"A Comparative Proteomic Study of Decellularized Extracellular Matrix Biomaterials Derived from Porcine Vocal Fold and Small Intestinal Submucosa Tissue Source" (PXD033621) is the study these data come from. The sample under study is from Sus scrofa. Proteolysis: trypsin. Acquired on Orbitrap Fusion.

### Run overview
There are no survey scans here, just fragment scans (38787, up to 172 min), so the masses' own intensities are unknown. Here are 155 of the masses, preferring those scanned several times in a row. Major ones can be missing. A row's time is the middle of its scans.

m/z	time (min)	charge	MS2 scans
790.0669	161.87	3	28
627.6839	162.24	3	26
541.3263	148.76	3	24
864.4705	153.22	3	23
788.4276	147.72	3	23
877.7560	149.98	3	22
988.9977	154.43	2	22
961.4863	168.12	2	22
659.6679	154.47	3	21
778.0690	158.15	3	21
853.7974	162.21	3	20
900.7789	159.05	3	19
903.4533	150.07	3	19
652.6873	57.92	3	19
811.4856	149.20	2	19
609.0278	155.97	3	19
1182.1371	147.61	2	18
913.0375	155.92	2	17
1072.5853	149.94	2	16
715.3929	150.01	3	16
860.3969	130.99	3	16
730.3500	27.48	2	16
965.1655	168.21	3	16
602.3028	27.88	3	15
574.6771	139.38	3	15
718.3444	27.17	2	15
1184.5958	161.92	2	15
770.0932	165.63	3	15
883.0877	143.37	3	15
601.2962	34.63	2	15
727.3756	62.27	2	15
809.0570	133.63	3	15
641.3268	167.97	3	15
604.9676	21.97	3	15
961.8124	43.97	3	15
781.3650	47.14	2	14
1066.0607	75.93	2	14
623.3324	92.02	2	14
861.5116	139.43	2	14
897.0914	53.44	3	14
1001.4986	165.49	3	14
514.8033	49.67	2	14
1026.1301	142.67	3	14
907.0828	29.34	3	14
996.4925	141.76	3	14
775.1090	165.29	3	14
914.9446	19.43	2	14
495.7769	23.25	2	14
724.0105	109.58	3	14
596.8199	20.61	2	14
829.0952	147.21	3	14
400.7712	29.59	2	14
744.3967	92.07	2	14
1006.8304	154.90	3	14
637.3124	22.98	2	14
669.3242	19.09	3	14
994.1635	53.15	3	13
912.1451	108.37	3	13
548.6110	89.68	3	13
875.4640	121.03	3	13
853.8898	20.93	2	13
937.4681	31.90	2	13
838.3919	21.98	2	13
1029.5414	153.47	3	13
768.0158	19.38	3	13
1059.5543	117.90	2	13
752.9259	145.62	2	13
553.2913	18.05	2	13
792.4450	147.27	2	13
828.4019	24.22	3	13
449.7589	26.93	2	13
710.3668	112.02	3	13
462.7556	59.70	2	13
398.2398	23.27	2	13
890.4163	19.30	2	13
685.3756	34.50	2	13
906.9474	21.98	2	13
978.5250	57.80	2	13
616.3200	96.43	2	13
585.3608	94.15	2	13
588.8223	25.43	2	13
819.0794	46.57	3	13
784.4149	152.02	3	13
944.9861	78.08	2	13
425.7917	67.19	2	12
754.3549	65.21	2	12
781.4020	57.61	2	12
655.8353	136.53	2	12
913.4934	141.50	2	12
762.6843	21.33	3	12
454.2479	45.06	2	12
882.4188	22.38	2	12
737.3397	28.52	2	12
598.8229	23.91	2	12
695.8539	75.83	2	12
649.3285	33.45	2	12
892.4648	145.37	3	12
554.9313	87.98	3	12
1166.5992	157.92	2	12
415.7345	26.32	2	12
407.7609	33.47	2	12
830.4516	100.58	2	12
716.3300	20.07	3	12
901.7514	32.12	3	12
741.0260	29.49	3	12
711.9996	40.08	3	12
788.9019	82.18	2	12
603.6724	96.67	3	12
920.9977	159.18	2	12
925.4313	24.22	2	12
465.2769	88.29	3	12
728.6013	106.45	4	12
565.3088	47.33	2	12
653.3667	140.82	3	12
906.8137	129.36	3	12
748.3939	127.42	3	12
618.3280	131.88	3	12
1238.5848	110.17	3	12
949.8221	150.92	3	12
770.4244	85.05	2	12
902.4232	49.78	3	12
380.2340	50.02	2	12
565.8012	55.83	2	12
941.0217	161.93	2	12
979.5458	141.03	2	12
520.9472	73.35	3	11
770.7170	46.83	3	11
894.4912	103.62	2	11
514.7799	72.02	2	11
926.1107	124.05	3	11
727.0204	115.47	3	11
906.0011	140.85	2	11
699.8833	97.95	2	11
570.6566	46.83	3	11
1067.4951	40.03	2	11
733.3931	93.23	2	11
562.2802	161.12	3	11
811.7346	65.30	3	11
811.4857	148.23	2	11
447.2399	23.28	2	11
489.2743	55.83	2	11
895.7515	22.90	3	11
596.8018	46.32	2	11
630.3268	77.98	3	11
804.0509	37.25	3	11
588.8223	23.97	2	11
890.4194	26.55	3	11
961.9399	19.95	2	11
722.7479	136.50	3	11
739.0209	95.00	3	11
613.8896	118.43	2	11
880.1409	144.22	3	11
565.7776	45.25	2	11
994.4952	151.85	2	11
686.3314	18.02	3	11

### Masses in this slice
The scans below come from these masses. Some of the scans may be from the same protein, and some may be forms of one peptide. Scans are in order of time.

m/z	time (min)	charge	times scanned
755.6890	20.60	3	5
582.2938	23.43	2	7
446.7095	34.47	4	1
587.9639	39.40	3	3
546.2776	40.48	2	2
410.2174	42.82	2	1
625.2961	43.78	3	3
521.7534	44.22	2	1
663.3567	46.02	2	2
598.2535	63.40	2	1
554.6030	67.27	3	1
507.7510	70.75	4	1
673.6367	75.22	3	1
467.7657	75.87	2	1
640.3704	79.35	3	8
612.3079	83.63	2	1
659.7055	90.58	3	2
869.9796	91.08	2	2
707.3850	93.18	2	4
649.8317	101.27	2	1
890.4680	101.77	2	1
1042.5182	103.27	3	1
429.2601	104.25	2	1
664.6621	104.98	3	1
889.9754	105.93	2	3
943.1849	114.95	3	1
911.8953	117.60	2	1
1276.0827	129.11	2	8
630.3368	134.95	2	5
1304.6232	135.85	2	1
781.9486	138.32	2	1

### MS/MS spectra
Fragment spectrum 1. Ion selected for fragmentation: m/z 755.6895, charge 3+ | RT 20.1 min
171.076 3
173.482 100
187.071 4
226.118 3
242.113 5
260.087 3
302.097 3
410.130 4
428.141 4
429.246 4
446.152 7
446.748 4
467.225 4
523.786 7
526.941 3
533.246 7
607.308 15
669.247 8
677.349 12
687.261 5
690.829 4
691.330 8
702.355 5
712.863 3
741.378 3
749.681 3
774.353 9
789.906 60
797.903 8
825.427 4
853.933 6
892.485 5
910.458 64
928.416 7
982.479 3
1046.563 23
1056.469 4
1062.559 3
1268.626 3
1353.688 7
Sequence: unidentified

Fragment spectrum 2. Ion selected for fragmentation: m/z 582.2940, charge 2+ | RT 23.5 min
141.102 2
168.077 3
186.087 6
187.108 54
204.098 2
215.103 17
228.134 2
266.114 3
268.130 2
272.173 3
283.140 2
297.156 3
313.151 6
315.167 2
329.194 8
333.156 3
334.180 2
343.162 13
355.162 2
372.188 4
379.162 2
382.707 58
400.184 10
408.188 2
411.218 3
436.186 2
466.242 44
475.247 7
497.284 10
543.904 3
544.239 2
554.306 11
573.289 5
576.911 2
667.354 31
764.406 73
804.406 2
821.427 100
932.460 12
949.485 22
Sequence: no peptide assigned

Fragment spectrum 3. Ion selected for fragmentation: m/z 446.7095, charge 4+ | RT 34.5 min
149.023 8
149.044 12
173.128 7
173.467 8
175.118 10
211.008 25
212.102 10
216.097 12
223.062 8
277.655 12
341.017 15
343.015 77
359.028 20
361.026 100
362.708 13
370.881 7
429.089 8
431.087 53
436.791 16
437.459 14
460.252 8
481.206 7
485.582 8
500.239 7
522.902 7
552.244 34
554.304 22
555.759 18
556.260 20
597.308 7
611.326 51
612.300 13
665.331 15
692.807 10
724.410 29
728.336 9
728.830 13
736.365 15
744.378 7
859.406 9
Sequence: LSQAC[+58.0055]IGGHDFHEGVR [highly likely]
From: 3-hydroxyisobutyryl-CoA hydrolase (HIBCH, A0A4X1TIY1)
Identified fragments:
* 175.118 = y1
* 460.252 = y4
* 597.308 = y5
* 744.378 = y6
* 859.406 = y7
* 555.759 = y10++
* 612.300 = y11++
* 692.807 = y12++
* 173.128 = a2
* 556.260 = y10++ isotope

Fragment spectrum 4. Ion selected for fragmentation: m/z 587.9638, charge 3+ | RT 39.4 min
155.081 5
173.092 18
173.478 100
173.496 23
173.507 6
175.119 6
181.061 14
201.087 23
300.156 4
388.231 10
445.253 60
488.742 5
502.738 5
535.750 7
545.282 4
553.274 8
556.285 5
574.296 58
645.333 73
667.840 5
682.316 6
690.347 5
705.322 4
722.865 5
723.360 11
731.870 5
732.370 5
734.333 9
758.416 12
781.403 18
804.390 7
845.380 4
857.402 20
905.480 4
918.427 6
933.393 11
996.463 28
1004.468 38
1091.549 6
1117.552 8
Sequence: AEVQDKGEFLAEGGGVR [almost certain]
From: Fibrinogen alpha chain (A0A8D1JIP8)
Identified fragments:
* 175.119 = y1
* 388.231 = y4
* 445.253 = y5
* 574.296 = y6
* 645.333 = y7
* 758.416 = y8
* 905.480 = y9
* 1091.549 = y11
* 667.840 = y13++
* 731.870 = y14++
* 781.403 = y15++
* 201.087 = b2
* 300.156 = b3
* 857.402 = b8
* 1004.468 = b9
* 502.738 = b9++
* 1117.552 = b10
* 556.285 = y6-H2O
* 722.865 = y14-H2O++
* 723.360 = y14-NH3++
* 173.092 = a2
* 732.370 = y14++ isotope

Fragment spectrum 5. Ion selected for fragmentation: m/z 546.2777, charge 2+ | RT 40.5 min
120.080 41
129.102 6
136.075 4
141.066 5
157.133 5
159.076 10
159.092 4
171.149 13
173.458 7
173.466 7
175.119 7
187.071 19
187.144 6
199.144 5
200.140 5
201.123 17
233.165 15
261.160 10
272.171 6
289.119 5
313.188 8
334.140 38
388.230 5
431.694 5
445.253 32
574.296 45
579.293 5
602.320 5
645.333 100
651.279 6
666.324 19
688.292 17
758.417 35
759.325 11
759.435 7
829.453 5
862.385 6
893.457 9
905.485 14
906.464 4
Relative to scan 4, this peptide measures about 670.33 Da lighter. Shared peaks include scan 4's y1, y4, y5, y6, y7, y8 and y9. Shifted by that mass: that scan's b8 to 187.071 (b2 here), b9 to 334.140 (b3 here).
Sequence: GEFLAEGGGVR [almost certain]
From: Fibrinogen alpha chain (A0A8D1JIP8)
Identified fragments:
* 175.119 = y1
* 388.230 = y4
* 445.253 = y5
* 574.296 = y6
* 645.333 = y7
* 758.417 = y8
* 905.485 = y9
* 187.071 = b2
* 334.140 = b3
* 159.076 = a2
* 233.165 = internal FL-CO
* 261.160 = internal FL
* 120.080 = Imm-F

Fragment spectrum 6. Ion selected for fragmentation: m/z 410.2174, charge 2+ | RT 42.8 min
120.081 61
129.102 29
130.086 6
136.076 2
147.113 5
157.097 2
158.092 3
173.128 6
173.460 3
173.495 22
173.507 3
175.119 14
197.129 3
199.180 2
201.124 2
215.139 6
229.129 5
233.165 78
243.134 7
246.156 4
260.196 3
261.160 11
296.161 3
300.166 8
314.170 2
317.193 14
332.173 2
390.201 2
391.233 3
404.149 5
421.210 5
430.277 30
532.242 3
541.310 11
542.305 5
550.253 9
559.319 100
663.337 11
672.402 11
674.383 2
Sequence: GVIEC[+58.0055]LK [highly likely]
From: Isocitrate dehydrogenase [NAD] subunit, mitochondrial (A0A8D1CWA2)
Identified fragments:
* 147.113 = y1
* 260.196 = y2
* 421.210 = y3
* 550.253 = y4
* 663.337 = y5
* 332.173 = y5++
* 157.097 = b2
* 130.086 = y1-NH3
* 532.242 = y4-H2O
* 129.102 = a2
Probably co-isolated: FIEIAAR (2+, m/z 410.24): y1 175.119, y2 246.156, b2 261.160, y3 317.193, b3 390.201, y4 430.277, y5 559.319, y6 672.402

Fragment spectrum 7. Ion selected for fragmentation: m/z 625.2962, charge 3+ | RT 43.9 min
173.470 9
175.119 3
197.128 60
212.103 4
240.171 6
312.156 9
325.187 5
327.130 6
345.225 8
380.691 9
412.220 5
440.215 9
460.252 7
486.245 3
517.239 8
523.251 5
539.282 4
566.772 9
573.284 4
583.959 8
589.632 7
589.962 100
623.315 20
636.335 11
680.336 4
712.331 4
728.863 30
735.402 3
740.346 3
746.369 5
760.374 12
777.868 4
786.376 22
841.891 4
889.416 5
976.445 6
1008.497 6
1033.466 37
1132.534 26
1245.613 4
Sequence: [+42.0106]-IM[+15.9949]DPNIVGSEHYDVAR [highly likely]
From: ATP synthase subunit beta (ATP5F1B, K7GLT8)
Identified fragments:
* 175.119 = y1
* 345.225 = y3
* 460.252 = y4
* 623.315 = y5
* 760.374 = y6
* 380.691 = y6++
* 889.416 = y7
* 976.445 = y8
* 1033.466 = y9
* 517.239 = y9++
* 1132.534 = y10
* 566.772 = y10++
* 1245.613 = y11
* 680.336 = y12++
* 728.863 = y13++
* 486.245 = y13+++
* 786.376 = y14++
* 777.868 = y14-NH3++
* 212.103 = internal PN
* 325.187 = internal PNI
* 327.130 = internal DPN
* 440.215 = internal DPNI

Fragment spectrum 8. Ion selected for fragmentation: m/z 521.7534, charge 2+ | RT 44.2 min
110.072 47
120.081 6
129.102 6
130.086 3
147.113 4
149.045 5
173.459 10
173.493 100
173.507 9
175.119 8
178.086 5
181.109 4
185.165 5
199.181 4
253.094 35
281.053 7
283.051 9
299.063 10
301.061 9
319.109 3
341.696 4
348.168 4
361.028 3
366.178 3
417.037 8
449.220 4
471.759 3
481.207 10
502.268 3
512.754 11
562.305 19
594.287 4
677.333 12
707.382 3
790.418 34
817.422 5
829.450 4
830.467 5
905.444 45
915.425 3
Sequence: HDLDLIC[+58.0055]R [almost certain]
From: Serine/threonine-protein phosphatase PP1-beta catalytic subunit (PPP1CB, P61292)
Identified fragments:
* 175.119 = y1
* 449.220 = y3
* 562.305 = y4
* 677.333 = y5
* 790.418 = y6
* 905.444 = y7
* 253.094 = b2
* 366.178 = b3
* 481.207 = b4
* 594.287 = b5
* 707.382 = b6
* 319.109 = y2-NH3
* 348.168 = b3-H2O
* 512.754 = parent-H2O++
* 110.072 = Imm-H

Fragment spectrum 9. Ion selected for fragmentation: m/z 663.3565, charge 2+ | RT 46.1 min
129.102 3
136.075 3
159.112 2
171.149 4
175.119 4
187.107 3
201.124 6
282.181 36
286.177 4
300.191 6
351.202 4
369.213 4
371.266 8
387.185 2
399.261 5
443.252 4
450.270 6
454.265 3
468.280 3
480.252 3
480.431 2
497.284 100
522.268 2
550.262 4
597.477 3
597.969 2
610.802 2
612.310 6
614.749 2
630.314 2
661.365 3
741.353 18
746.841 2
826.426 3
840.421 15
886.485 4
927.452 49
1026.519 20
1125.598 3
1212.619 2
Sequence: LSVVSVEDPPQR [almost certain]
From: Electron transfer flavoprotein subunit beta (ETFB, Q6UAQ8)
Identified fragments:
* 175.119 = y1
* 497.284 = y4
* 612.310 = y5
* 741.353 = y6
* 840.421 = y7
* 927.452 = y8
* 1026.519 = y9
* 1125.598 = y10
* 1212.619 = y11
* 201.124 = b2
* 300.191 = b3
* 399.261 = b4
* 480.252 = y4-NH3
* 282.181 = b3-H2O
* 468.280 = b5-H2O
* 371.266 = a4
* 159.112 = internal SV-CO
* 187.107 = internal SV
* 286.177 = internal SVV

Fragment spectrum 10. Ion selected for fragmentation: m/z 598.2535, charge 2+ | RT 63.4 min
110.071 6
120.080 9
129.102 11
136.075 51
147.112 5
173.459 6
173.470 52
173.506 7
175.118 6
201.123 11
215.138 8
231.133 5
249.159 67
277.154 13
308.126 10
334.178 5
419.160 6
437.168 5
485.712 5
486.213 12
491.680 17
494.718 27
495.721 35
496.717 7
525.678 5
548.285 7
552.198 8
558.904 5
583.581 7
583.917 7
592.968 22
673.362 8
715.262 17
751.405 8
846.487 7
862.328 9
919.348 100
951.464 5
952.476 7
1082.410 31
Sequence: IYGFYDEC[+58.0055]K [almost certain]
From: Serine/threonine-protein phosphatase PP1-beta catalytic subunit (PPP1CB, P61292)
Identified fragments:
* 147.112 = y1
* 308.126 = y2
* 437.168 = y3
* 552.198 = y4
* 715.262 = y5
* 862.328 = y6
* 919.348 = y7
* 1082.410 = y8
* 277.154 = b2
* 334.178 = b3
* 129.102 = y1-H2O
* 419.160 = y3-H2O
* 249.159 = a2
* 120.080 = Imm-F
* 136.075 = Imm-Y

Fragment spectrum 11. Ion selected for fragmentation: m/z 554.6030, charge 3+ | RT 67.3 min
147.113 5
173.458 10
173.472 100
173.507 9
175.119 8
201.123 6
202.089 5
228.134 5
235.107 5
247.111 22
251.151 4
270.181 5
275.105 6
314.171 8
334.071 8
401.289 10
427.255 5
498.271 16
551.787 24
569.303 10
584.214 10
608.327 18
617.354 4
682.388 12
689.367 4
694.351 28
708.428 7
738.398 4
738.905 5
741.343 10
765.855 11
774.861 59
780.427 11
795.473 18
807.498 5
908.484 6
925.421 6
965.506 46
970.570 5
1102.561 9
Sequence: IC[+58.0055]GDIHGQYTDLLR [almost certain]
From: Serine/threonine-protein phosphatase PP1-beta catalytic subunit (PPP1CB, P61292)
Identified fragments:
* 175.119 = y1
* 401.289 = y3
* 617.354 = y5
* 780.427 = y6
* 908.484 = y7
* 965.506 = y8
* 1102.561 = y9
* 551.787 = y9++
* 608.327 = y10++
* 694.351 = y12++
* 774.861 = y13++
* 275.105 = b2
* 765.855 = y13-H2O++
* 247.111 = a2
* 251.151 = internal IH
* 334.071 = internal C[+58.0055]GD

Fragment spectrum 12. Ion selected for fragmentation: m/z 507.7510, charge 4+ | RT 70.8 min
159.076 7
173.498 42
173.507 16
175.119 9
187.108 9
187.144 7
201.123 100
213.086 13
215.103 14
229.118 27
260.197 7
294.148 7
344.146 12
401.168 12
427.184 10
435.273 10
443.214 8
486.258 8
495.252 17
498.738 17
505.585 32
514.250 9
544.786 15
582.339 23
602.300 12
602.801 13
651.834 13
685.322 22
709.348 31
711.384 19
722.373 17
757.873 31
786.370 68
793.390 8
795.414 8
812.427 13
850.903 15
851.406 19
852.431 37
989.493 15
Sequence: VDIDAPDVDVHGPDWHLK [almost certain]
From: AHNAK nucleoprotein (AHNAK, A0ABB5UP96)
Identified fragments:
* 260.197 = y2
* 795.414 = y6
* 852.431 = y7
* 989.493 = y8
* 495.252 = y8++
* 544.786 = y9++
* 602.300 = y10++
* 651.834 = y11++
* 709.348 = y12++
* 757.873 = y13++
* 505.585 = y13+++
* 793.390 = y14++
* 850.903 = y15++
* 215.103 = b2
* 443.214 = b4
* 514.250 = b5
* 187.108 = a2
* 486.258 = a5
* 344.146 = internal DID
* 427.184 = internal PDVD
* 602.801 = y10++ isotope
* 851.406 = y15++ isotope

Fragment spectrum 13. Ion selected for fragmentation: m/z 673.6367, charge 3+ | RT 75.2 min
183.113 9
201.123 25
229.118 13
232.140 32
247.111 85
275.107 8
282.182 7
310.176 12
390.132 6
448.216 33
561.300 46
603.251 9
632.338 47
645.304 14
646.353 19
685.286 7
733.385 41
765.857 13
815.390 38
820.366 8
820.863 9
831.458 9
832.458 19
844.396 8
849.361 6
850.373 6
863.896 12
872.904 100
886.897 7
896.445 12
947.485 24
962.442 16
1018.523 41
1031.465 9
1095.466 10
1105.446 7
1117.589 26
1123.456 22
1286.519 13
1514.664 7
Sequence: unidentified

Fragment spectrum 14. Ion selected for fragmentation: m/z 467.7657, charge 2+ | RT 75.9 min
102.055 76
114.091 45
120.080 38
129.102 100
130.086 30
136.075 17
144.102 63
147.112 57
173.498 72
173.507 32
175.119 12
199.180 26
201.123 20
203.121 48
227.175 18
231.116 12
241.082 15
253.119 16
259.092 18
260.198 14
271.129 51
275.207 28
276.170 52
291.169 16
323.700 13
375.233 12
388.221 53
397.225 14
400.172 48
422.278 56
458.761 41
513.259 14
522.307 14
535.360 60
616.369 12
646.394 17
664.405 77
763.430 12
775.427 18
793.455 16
Sequence: no confident match

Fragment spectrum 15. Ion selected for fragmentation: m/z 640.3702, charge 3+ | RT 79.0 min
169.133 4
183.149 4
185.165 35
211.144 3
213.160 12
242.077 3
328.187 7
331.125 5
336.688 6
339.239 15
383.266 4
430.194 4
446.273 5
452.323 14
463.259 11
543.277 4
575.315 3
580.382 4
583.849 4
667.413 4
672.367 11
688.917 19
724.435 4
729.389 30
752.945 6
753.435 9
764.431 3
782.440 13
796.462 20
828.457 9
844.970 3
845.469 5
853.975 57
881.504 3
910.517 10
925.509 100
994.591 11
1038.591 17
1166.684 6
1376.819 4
Sequence: VLDSGAPIKIPVGPETLGR [almost certain]
From: ATP synthase subunit beta (ATP5F1B, K7GLT8)
Identified fragments:
* 446.273 = y4
* 575.315 = y5
* 672.367 = y6
* 336.688 = y6++
* 729.389 = y7
* 828.457 = y8
* 925.509 = y9
* 463.259 = y9++
* 1038.591 = y10
* 1166.684 = y11
* 583.849 = y11++
* 1376.819 = y13
* 688.917 = y13++
* 724.435 = y14++
* 752.945 = y15++
* 796.462 = y16++
* 853.975 = y17++
* 910.517 = y18++
* 213.160 = b2
* 328.187 = b3
* 543.277 = b6
* 881.504 = b9
* 994.591 = b10
* 844.970 = y17-H2O++
* 845.469 = y17-NH3++
* 185.165 = a2
* 183.149 = internal PI-CO
* 211.144 = internal PI
* 331.125 = internal DSGA
* 339.239 = internal PIK
* 452.323 = internal PIKI

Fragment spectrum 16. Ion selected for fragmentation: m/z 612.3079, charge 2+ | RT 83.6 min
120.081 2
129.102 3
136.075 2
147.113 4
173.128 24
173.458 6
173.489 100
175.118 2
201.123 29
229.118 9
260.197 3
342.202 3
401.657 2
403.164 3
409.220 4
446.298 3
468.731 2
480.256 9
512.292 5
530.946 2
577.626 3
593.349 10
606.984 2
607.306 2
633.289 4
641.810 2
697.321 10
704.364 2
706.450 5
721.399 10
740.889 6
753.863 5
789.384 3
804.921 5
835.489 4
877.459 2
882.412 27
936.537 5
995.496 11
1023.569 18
Sequence: DIIC[+58.0055]QIAYAR [almost certain]
From: Large ribosomal subunit protein uL18 (A0A8D0TQL2)
Identified fragments:
* 175.118 = y1
* 409.220 = y3
* 480.256 = y4
* 721.399 = y6
* 882.412 = y7
* 995.496 = y8
* 229.118 = b2
* 342.202 = b3
* 201.123 = a2
* 403.164 = internal IC[+58.0055]Q
* 136.075 = Imm-Y

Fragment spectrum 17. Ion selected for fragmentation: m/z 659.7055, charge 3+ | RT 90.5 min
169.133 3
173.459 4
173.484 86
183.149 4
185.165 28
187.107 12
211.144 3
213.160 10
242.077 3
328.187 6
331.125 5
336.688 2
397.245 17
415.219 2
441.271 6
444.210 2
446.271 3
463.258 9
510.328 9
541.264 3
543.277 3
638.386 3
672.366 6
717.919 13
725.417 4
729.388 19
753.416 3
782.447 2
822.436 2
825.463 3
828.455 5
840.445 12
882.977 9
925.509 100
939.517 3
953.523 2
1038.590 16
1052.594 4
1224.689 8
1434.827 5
Against scan 15, the neutral mass is about 58.01 Da heavier. Recurring here: scan 15's y4, y6, y6++, y7, y8, y9, y9++ and y10. Shifted by that mass, divided by the ion's charge: scan 15's b9 to 939.517, b10 to 1052.594, y11 to 1224.689, y13 to 1434.827, y13++ to 717.919.
Sequence: VLDSGAPIK[+58.0055]IPVGPETLGR [more likely than not]
From: ATP synthase subunit beta (ATP5F1B, K7GLT8), if the peptide is right
Identified fragments:
* 446.271 = y4
* 672.366 = y6
* 336.688 = y6++
* 729.388 = y7
* 828.455 = y8
* 925.509 = y9
* 463.258 = y9++
* 1038.590 = y10
* 1224.689 = y11
* 1434.827 = y13
* 717.919 = y13++
* 825.463 = y16++
* 882.977 = y17++
* 213.160 = b2
* 328.187 = b3
* 415.219 = b4
* 543.277 = b6
* 753.416 = b8
* 939.517 = b9
* 1052.594 = b10
* 185.165 = a2
* 725.417 = a8
* 183.149 = internal PI-CO
* 211.144 = internal PI
* 331.125 = internal DSGA
* 397.245 = internal PIK[+58.0055]
* 510.328 = internal PIK[+58.0055]I

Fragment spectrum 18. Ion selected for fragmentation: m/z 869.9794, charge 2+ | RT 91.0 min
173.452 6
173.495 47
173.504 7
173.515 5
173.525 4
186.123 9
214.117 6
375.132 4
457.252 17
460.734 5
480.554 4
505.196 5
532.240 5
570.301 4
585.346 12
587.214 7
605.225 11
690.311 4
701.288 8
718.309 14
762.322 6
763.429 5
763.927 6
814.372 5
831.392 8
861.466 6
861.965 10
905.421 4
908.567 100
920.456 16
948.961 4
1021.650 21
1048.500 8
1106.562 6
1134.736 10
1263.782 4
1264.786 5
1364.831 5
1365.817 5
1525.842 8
Sequence: NVC[+58.0055]TELLPLIKPQGR [almost certain]
From: Carbonyl reductase [NADPH] 1 (CBR1, Q28960)
Identified fragments:
* 457.252 = y4
* 585.346 = y5
* 908.567 = y8
* 1021.650 = y9
* 1134.736 = y10
* 1263.782 = y11
* 1364.831 = y12
* 1525.842 = y13
* 763.429 = y13++
* 214.117 = b2
* 375.132 = b3
* 605.225 = b5
* 718.309 = b6
* 831.392 = b7
* 587.214 = b5-H2O
* 701.288 = b6-NH3
* 814.372 = b7-NH3
* 186.123 = a2
* 690.311 = a6
* 861.466 = parent-NH3++
* 505.196 = internal C[+58.0055]TEL
* 763.927 = y13++ isotope
* 861.965 = parent-NH3++ isotope
* 1264.786 = y11 isotope

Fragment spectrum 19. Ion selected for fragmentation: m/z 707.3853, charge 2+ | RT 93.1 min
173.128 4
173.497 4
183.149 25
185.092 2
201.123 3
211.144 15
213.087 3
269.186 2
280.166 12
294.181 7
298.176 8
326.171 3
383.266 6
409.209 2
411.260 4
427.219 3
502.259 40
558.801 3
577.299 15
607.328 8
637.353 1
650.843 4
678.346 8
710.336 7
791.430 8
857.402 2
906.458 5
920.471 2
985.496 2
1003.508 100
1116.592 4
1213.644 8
Sequence: ISPLPDITPADFK [almost certain]
From: Fibrinogen alpha chain (A0A8D1JIP8)
Identified fragments:
* 294.181 = y2
* 409.209 = y3
* 577.299 = y5
* 678.346 = y6
* 791.430 = y7
* 906.458 = y8
* 1003.508 = y9
* 502.259 = y9++
* 1116.592 = y10
* 558.801 = y10++
* 1213.644 = y11
* 607.328 = y11++
* 650.843 = y12++
* 201.123 = b2
* 298.176 = b3
* 411.260 = b4
* 985.496 = y9-H2O
* 280.166 = b3-H2O
* 173.128 = a2
* 383.266 = a4
* 183.149 = internal PL-CO
* 185.092 = internal SP
* 211.144 = internal PL
* 213.087 = internal PD
* 326.171 = internal LPD
* 427.219 = internal PDIT
* 637.353 = internal PLPDIT

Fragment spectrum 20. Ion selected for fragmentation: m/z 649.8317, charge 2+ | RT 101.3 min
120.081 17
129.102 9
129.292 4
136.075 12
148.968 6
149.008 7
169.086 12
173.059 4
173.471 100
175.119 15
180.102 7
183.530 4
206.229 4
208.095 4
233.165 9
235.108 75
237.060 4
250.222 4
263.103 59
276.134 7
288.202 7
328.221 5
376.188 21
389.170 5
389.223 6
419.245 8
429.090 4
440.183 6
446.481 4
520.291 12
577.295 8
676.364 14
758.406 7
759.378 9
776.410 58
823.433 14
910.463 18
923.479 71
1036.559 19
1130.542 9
Sequence: DFLFQQTMLR [almost certain]
From: Lactoylglutathione lyase (GLO1, A0A8D1JND2)
Identified fragments:
* 175.119 = y1
* 288.202 = y2
* 419.245 = y3
* 520.291 = y4
* 776.410 = y6
* 923.479 = y7
* 1036.559 = y8
* 263.103 = b2
* 376.188 = b3
* 758.406 = y6-H2O
* 759.378 = y6-NH3
* 235.108 = a2
* 276.134 = internal FQ
* 120.081 = Imm-F

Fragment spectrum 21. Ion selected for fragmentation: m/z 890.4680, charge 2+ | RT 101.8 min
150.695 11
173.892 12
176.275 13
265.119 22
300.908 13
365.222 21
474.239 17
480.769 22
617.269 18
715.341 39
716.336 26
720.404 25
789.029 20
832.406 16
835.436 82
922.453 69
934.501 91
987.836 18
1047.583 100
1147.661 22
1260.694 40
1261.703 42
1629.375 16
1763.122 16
Sequence: EYGGLNVLVN[+0.9840]NAGIAFK [highly likely]
From: Carbonyl reductase (NADPH) (CBR1, A0A8D0RR89)
Identified fragments:
* 365.222 = y3
* 720.404 = y7
* 835.436 = y8
* 934.501 = y9
* 1047.583 = y10
* 1260.694 = y12
* 715.341 = b7-H2O
* 265.119 = a2
* 1261.703 = y12 isotope

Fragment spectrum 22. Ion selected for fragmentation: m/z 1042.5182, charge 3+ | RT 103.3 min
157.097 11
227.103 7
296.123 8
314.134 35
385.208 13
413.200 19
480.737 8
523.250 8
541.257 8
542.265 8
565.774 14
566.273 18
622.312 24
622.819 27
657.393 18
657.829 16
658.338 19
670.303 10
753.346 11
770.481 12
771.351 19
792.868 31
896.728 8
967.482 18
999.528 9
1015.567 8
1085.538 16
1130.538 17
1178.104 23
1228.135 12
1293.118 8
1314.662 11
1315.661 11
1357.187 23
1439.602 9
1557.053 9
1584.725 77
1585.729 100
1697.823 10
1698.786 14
Sequence: SPEVGAETPVYLALLPSDAEGPHGQFVTDK isolated at M+1 [highly likely]
From: Carbonyl reductase [NADPH] 1 (CBR1, Q28960)
Identified fragments:
* 1085.538 = y10
* 1584.725 = y15
* 792.868 = y15++
* 1697.823 = y16
* 1228.135 = y23++
* 314.134 = b3
* 413.200 = b4
* 541.257 = b6
* 670.303 = b7
* 771.351 = b8
* 967.482 = b10
* 1130.538 = b11
* 1314.662 = b13
* 296.123 = b3-H2O
* 523.250 = b6-H2O
* 753.346 = b8-H2O
* 157.097 = a2
* 385.208 = a4
* 227.103 = internal PE
* 657.393 = internal PVYLAL
* 542.265 = b6 isotope
* 1315.661 = b13 isotope
* 1585.729 = y15 isotope

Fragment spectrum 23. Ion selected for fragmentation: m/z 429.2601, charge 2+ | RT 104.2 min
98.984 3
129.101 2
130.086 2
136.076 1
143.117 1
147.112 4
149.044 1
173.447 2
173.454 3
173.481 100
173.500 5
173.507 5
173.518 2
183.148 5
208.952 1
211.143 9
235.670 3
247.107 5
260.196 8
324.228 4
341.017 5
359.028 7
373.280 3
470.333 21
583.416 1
Sequence: [-17.0265]-QYLPLIK [almost certain]
From: Fibrinogen alpha chain (A0A8D1JIP8)
Identified fragments:
* 147.112 = y1
* 260.196 = y2
* 373.280 = y3
* 470.333 = y4
* 235.670 = y4++
* 583.416 = y5
* 129.101 = y1-H2O
* 130.086 = y1-NH3
* 247.107 = a2
* 324.228 = internal LPL
* 136.076 = Imm-Y

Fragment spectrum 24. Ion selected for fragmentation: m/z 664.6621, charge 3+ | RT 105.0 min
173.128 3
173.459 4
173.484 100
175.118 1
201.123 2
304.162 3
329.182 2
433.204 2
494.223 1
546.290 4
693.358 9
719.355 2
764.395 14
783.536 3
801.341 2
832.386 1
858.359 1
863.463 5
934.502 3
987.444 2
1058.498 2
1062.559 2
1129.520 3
Sequence: TVQPEPDYGAAVAFLEER [almost certain]
From: Aminoacylase-1 (ACY1, P37111)
Identified fragments:
* 175.118 = y1
* 304.162 = y2
* 433.204 = y3
* 546.290 = y4
* 693.358 = y5
* 764.395 = y6
* 863.463 = y7
* 934.502 = y8
* 1062.559 = y10
* 719.355 = y13++
* 201.123 = b2
* 329.182 = b3
* 987.444 = b9
* 1129.520 = b11
* 173.128 = a2

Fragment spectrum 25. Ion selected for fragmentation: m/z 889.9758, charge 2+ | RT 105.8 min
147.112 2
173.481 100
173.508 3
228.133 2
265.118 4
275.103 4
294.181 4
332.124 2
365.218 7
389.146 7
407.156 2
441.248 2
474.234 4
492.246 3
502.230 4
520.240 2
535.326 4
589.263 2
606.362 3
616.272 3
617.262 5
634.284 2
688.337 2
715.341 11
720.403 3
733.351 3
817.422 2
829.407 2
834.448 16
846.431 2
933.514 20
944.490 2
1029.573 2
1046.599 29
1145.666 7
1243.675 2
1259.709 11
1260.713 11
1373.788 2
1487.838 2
Against scan 21, the neutral mass is about 0.98 Da lighter. Shared peaks include that scan's y3 and y7. Moved by the same mass: that scan's y8 to 834.448, y9 to 933.514, y10 to 1046.599, y12 to 1259.709.
Sequence: EYGGLNVLVNNAGIAFK [almost certain]
From: Carbonyl reductase (NADPH) (CBR1, A0A8D0RR89)
Identified fragments:
* 147.112 = y1
* 294.181 = y2
* 365.218 = y3
* 535.326 = y5
* 606.362 = y6
* 720.403 = y7
* 834.448 = y8
* 933.514 = y9
* 1046.599 = y10
* 1145.666 = y11
* 1259.709 = y12
* 407.156 = b4
* 520.240 = b5
* 634.284 = b6
* 733.351 = b7
* 846.431 = b8
* 817.422 = y8-NH3
* 1029.573 = y10-NH3
* 275.103 = b2-H2O
* 332.124 = b3-H2O
* 389.146 = b4-H2O
* 502.230 = b5-H2O
* 616.272 = b6-H2O
* 617.262 = b6-NH3
* 715.341 = b7-H2O
* 829.407 = b8-NH3
* 265.118 = a2
* 492.246 = a5
* 228.133 = internal LN
* 441.248 = internal LVNN
* 1260.713 = y12 isotope

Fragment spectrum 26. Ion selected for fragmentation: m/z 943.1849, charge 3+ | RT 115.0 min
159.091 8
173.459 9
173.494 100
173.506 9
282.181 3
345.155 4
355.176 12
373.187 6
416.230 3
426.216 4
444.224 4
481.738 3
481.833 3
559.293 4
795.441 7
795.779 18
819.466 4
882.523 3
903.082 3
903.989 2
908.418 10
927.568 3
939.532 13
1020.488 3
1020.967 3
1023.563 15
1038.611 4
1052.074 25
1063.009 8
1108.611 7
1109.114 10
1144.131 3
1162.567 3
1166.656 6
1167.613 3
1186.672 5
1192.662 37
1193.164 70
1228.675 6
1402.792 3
Sequence: VSWAPALGPAAALGYHVQVGPLLGGAAQR [highly likely]
From: von Willebrand factor A domain-containing protein 1 (A0A8D1SI14)
Identified fragments:
* 559.293 = y6
* 882.523 = y9
* 939.532 = y10
* 1038.611 = y11
* 1166.656 = y12
* 1402.792 = y14
* 903.989 = y18++
* 1023.563 = y21++
* 1052.074 = y22++
* 1108.611 = y23++
* 1144.131 = y24++
* 1192.662 = y25++
* 373.187 = b3
* 444.224 = b4
* 355.176 = b3-H2O
* 426.216 = b4-H2O
* 416.230 = a4
* 282.181 = internal PAL
* 345.155 = internal SWA
* 159.091 = Imm-W
* 1109.114 = y23++ isotope
* 1193.164 = y25++ isotope

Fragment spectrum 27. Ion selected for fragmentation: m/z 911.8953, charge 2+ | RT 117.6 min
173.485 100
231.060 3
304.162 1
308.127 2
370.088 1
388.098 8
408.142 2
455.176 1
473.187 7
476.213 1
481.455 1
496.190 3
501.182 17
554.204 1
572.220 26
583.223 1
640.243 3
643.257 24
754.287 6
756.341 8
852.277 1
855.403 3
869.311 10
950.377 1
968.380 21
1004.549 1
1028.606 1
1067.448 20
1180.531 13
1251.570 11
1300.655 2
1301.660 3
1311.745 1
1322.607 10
Sequence: [+42.0106]-DDDIAALVVDNGSGMC[+58.0055]K [almost certain]
From: Actin, cytoplasmic 1 (ACTB, Q6QAQ1)
Identified fragments:
* 308.127 = y2
* 496.190 = y4
* 583.223 = y5
* 640.243 = y6
* 754.287 = y7
* 869.311 = y8
* 968.380 = y9
* 1067.448 = y10
* 1180.531 = y11
* 1251.570 = y12
* 1322.607 = y13
* 388.098 = b3
* 501.182 = b4
* 572.220 = b5
* 643.257 = b6
* 756.341 = b7
* 855.403 = b8
* 852.277 = y8-NH3
* 950.377 = y9-H2O
* 370.088 = b3-H2O
* 554.204 = b5-H2O
* 473.187 = a4
* 231.060 = internal DD

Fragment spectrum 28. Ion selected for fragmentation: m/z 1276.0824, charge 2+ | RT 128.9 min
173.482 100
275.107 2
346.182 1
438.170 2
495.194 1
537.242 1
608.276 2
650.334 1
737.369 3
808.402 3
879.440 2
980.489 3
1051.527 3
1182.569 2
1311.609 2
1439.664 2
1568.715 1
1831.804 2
Sequence: LC[+58.0055]YVALDFEQEMATAASSSSLEK [almost certain]
From: Actin, cytoplasmic 1 (ACTB, Q6QAQ1)
Identified fragments:
* 650.334 = y6
* 737.369 = y7
* 808.402 = y8
* 879.440 = y9
* 980.489 = y10
* 1051.527 = y11
* 1182.569 = y12
* 1311.609 = y13
* 1439.664 = y14
* 1568.715 = y15
* 275.107 = b2
* 438.170 = b3
* 537.242 = b4
* 608.276 = b5
* 495.194 = internal C[+58.0055]YVA

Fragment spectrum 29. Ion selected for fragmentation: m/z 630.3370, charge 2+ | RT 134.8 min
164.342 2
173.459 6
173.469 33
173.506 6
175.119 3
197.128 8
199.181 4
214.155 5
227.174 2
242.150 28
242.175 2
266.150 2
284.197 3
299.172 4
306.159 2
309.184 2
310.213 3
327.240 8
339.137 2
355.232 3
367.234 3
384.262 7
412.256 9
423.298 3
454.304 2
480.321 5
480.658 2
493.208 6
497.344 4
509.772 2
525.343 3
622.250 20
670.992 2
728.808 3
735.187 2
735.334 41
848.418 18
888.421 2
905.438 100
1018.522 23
Sequence: no reliable match

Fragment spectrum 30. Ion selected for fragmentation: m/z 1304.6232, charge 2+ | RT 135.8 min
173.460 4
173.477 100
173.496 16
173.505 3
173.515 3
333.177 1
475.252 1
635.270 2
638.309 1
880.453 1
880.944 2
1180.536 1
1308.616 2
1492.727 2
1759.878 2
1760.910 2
Sequence: DDLSGFVDPGLALQDAQDLYAAGEK [highly likely]
From: Annexin (ANXA8, A0A8D1VJG8)
Identified fragments:
* 333.177 = y3
* 475.252 = y5
* 638.309 = y6
* 1180.536 = y11
* 1308.616 = y12
* 1492.727 = y14
* 1759.878 = y17
* 880.453 = y17++
* 635.270 = b6

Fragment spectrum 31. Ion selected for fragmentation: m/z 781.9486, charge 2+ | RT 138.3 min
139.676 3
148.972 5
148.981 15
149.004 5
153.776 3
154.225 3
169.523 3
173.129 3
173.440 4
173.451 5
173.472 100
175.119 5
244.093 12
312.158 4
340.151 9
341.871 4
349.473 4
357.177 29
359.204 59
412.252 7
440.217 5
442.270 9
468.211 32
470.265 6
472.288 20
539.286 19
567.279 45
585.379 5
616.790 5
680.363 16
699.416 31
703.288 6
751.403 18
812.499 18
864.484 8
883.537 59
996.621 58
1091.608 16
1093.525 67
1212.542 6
Sequence: [-17.0265]-QLDQVIAINLLPSR [almost certain]
From: Fibrinogen alpha chain (A0A8D1JIP8)
Identified fragments:
* 175.119 = y1
* 359.204 = y3
* 472.288 = y4
* 585.379 = y5
* 699.416 = y6
* 812.499 = y7
* 883.537 = y8
* 442.270 = y8++
* 996.621 = y9
* 340.151 = b3
* 468.211 = b4
* 567.279 = b5
* 680.363 = b6
* 751.403 = b7
* 864.484 = b8
* 1091.608 = b10
* 312.158 = a3
* 440.217 = a4
* 539.286 = a5
* 244.093 = internal DQ
* 357.177 = internal LDQ

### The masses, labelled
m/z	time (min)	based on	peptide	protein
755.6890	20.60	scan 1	unknown	-
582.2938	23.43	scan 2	unknown	-
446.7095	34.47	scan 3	LSQAC[+58.0055]IGGHDFHEGVR	HIBCH
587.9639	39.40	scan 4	AEVQDKGEFLAEGGGVR	Fibrinogen alpha chain (A0A8D1JIP8)
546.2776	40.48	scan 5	GEFLAEGGGVR	Fibrinogen alpha chain (A0A8D1JIP8)
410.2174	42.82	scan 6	GVIEC[+58.0055]LK	Isocitrate dehydrogenase [NAD] subunit, mitochondrial (A0A8D1CWA2)
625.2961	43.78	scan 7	[+42.0106]-IM[+15.9949]DPNIVGSEHYDVAR	ATP5F1B
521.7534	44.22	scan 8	HDLDLIC[+58.0055]R	PPP1CB
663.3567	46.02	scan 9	LSVVSVEDPPQR	ETFB
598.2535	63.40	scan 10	IYGFYDEC[+58.0055]K	PPP1CB
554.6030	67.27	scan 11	IC[+58.0055]GDIHGQYTDLLR	PPP1CB
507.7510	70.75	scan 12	VDIDAPDVDVHGPDWHLK	AHNAK
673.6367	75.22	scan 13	unknown	-
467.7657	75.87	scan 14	unknown	-
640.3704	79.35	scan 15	VLDSGAPIKIPVGPETLGR	ATP5F1B
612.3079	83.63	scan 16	DIIC[+58.0055]QIAYAR	Large ribosomal subunit protein uL18 (A0A8D0TQL2)
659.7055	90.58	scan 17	VLDSGAPIK[+58.0055]IPVGPETLGR (uncertain)	ATP5F1B, if the peptide is right
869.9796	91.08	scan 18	NVC[+58.0055]TELLPLIKPQGR	CBR1
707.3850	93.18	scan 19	ISPLPDITPADFK	Fibrinogen alpha chain (A0A8D1JIP8)
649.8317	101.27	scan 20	DFLFQQTMLR	GLO1
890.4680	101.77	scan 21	EYGGLNVLVN[+0.9840]NAGIAFK	CBR1
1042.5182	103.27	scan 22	SPEVGAETPVYLALLPSDAEGPHGQFVTDK isolated at M+1	CBR1
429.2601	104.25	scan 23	[-17.0265]-QYLPLIK	Fibrinogen alpha chain (A0A8D1JIP8)
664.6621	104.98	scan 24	TVQPEPDYGAAVAFLEER	ACY1
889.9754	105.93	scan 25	EYGGLNVLVNNAGIAFK	CBR1
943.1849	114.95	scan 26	VSWAPALGPAAALGYHVQVGPLLGGAAQR	von Willebrand factor A domain-containing protein 1 (A0A8D1SI14)
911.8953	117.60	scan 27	[+42.0106]-DDDIAALVVDNGSGMC[+58.0055]K	ACTB
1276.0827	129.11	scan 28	LC[+58.0055]YVALDFEQEMATAASSSSLEK	ACTB
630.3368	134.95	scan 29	unknown	-
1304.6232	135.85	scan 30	DDLSGFVDPGLALQDAQDLYAAGEK	ANXA8
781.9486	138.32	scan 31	[-17.0265]-QLDQVIAINLLPSR	Fibrinogen alpha chain (A0A8D1JIP8)

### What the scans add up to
- Scans 4, 5, 19, 23 and 31: 5 peptides of Fibrinogen alpha chain (A0A8D1JIP8). These scans cover residues 20-36, 204-217 and 220-239 of its 923 residues.
- Scans 7 and 15: 2 peptides of ATP synthase subunit beta (ATP5F1B, K7GLT8). These scans cover residues 167-185 and 449-464 of its 570 residues. Scan 17 may belong here too.
- Scans 8, 10 and 11: 3 peptides of Serine/threonine-protein phosphatase PP1-beta catalytic subunit (PPP1CB, P61292). These scans cover residues 60-73, 132-140 and 238-245 of its 327 residues.
- Scans 18 and 22: 2 peptides of Carbonyl reductase [NADPH] 1 (CBR1, Q28960). These scans cover residues 120-134 and 243-272 of its 289 residues.
- Scans 27 and 28: 2 peptides of Actin, cytoplasmic 1 (ACTB, Q6QAQ1). These scans cover residues 2-18 and 216-238 of its 375 residues.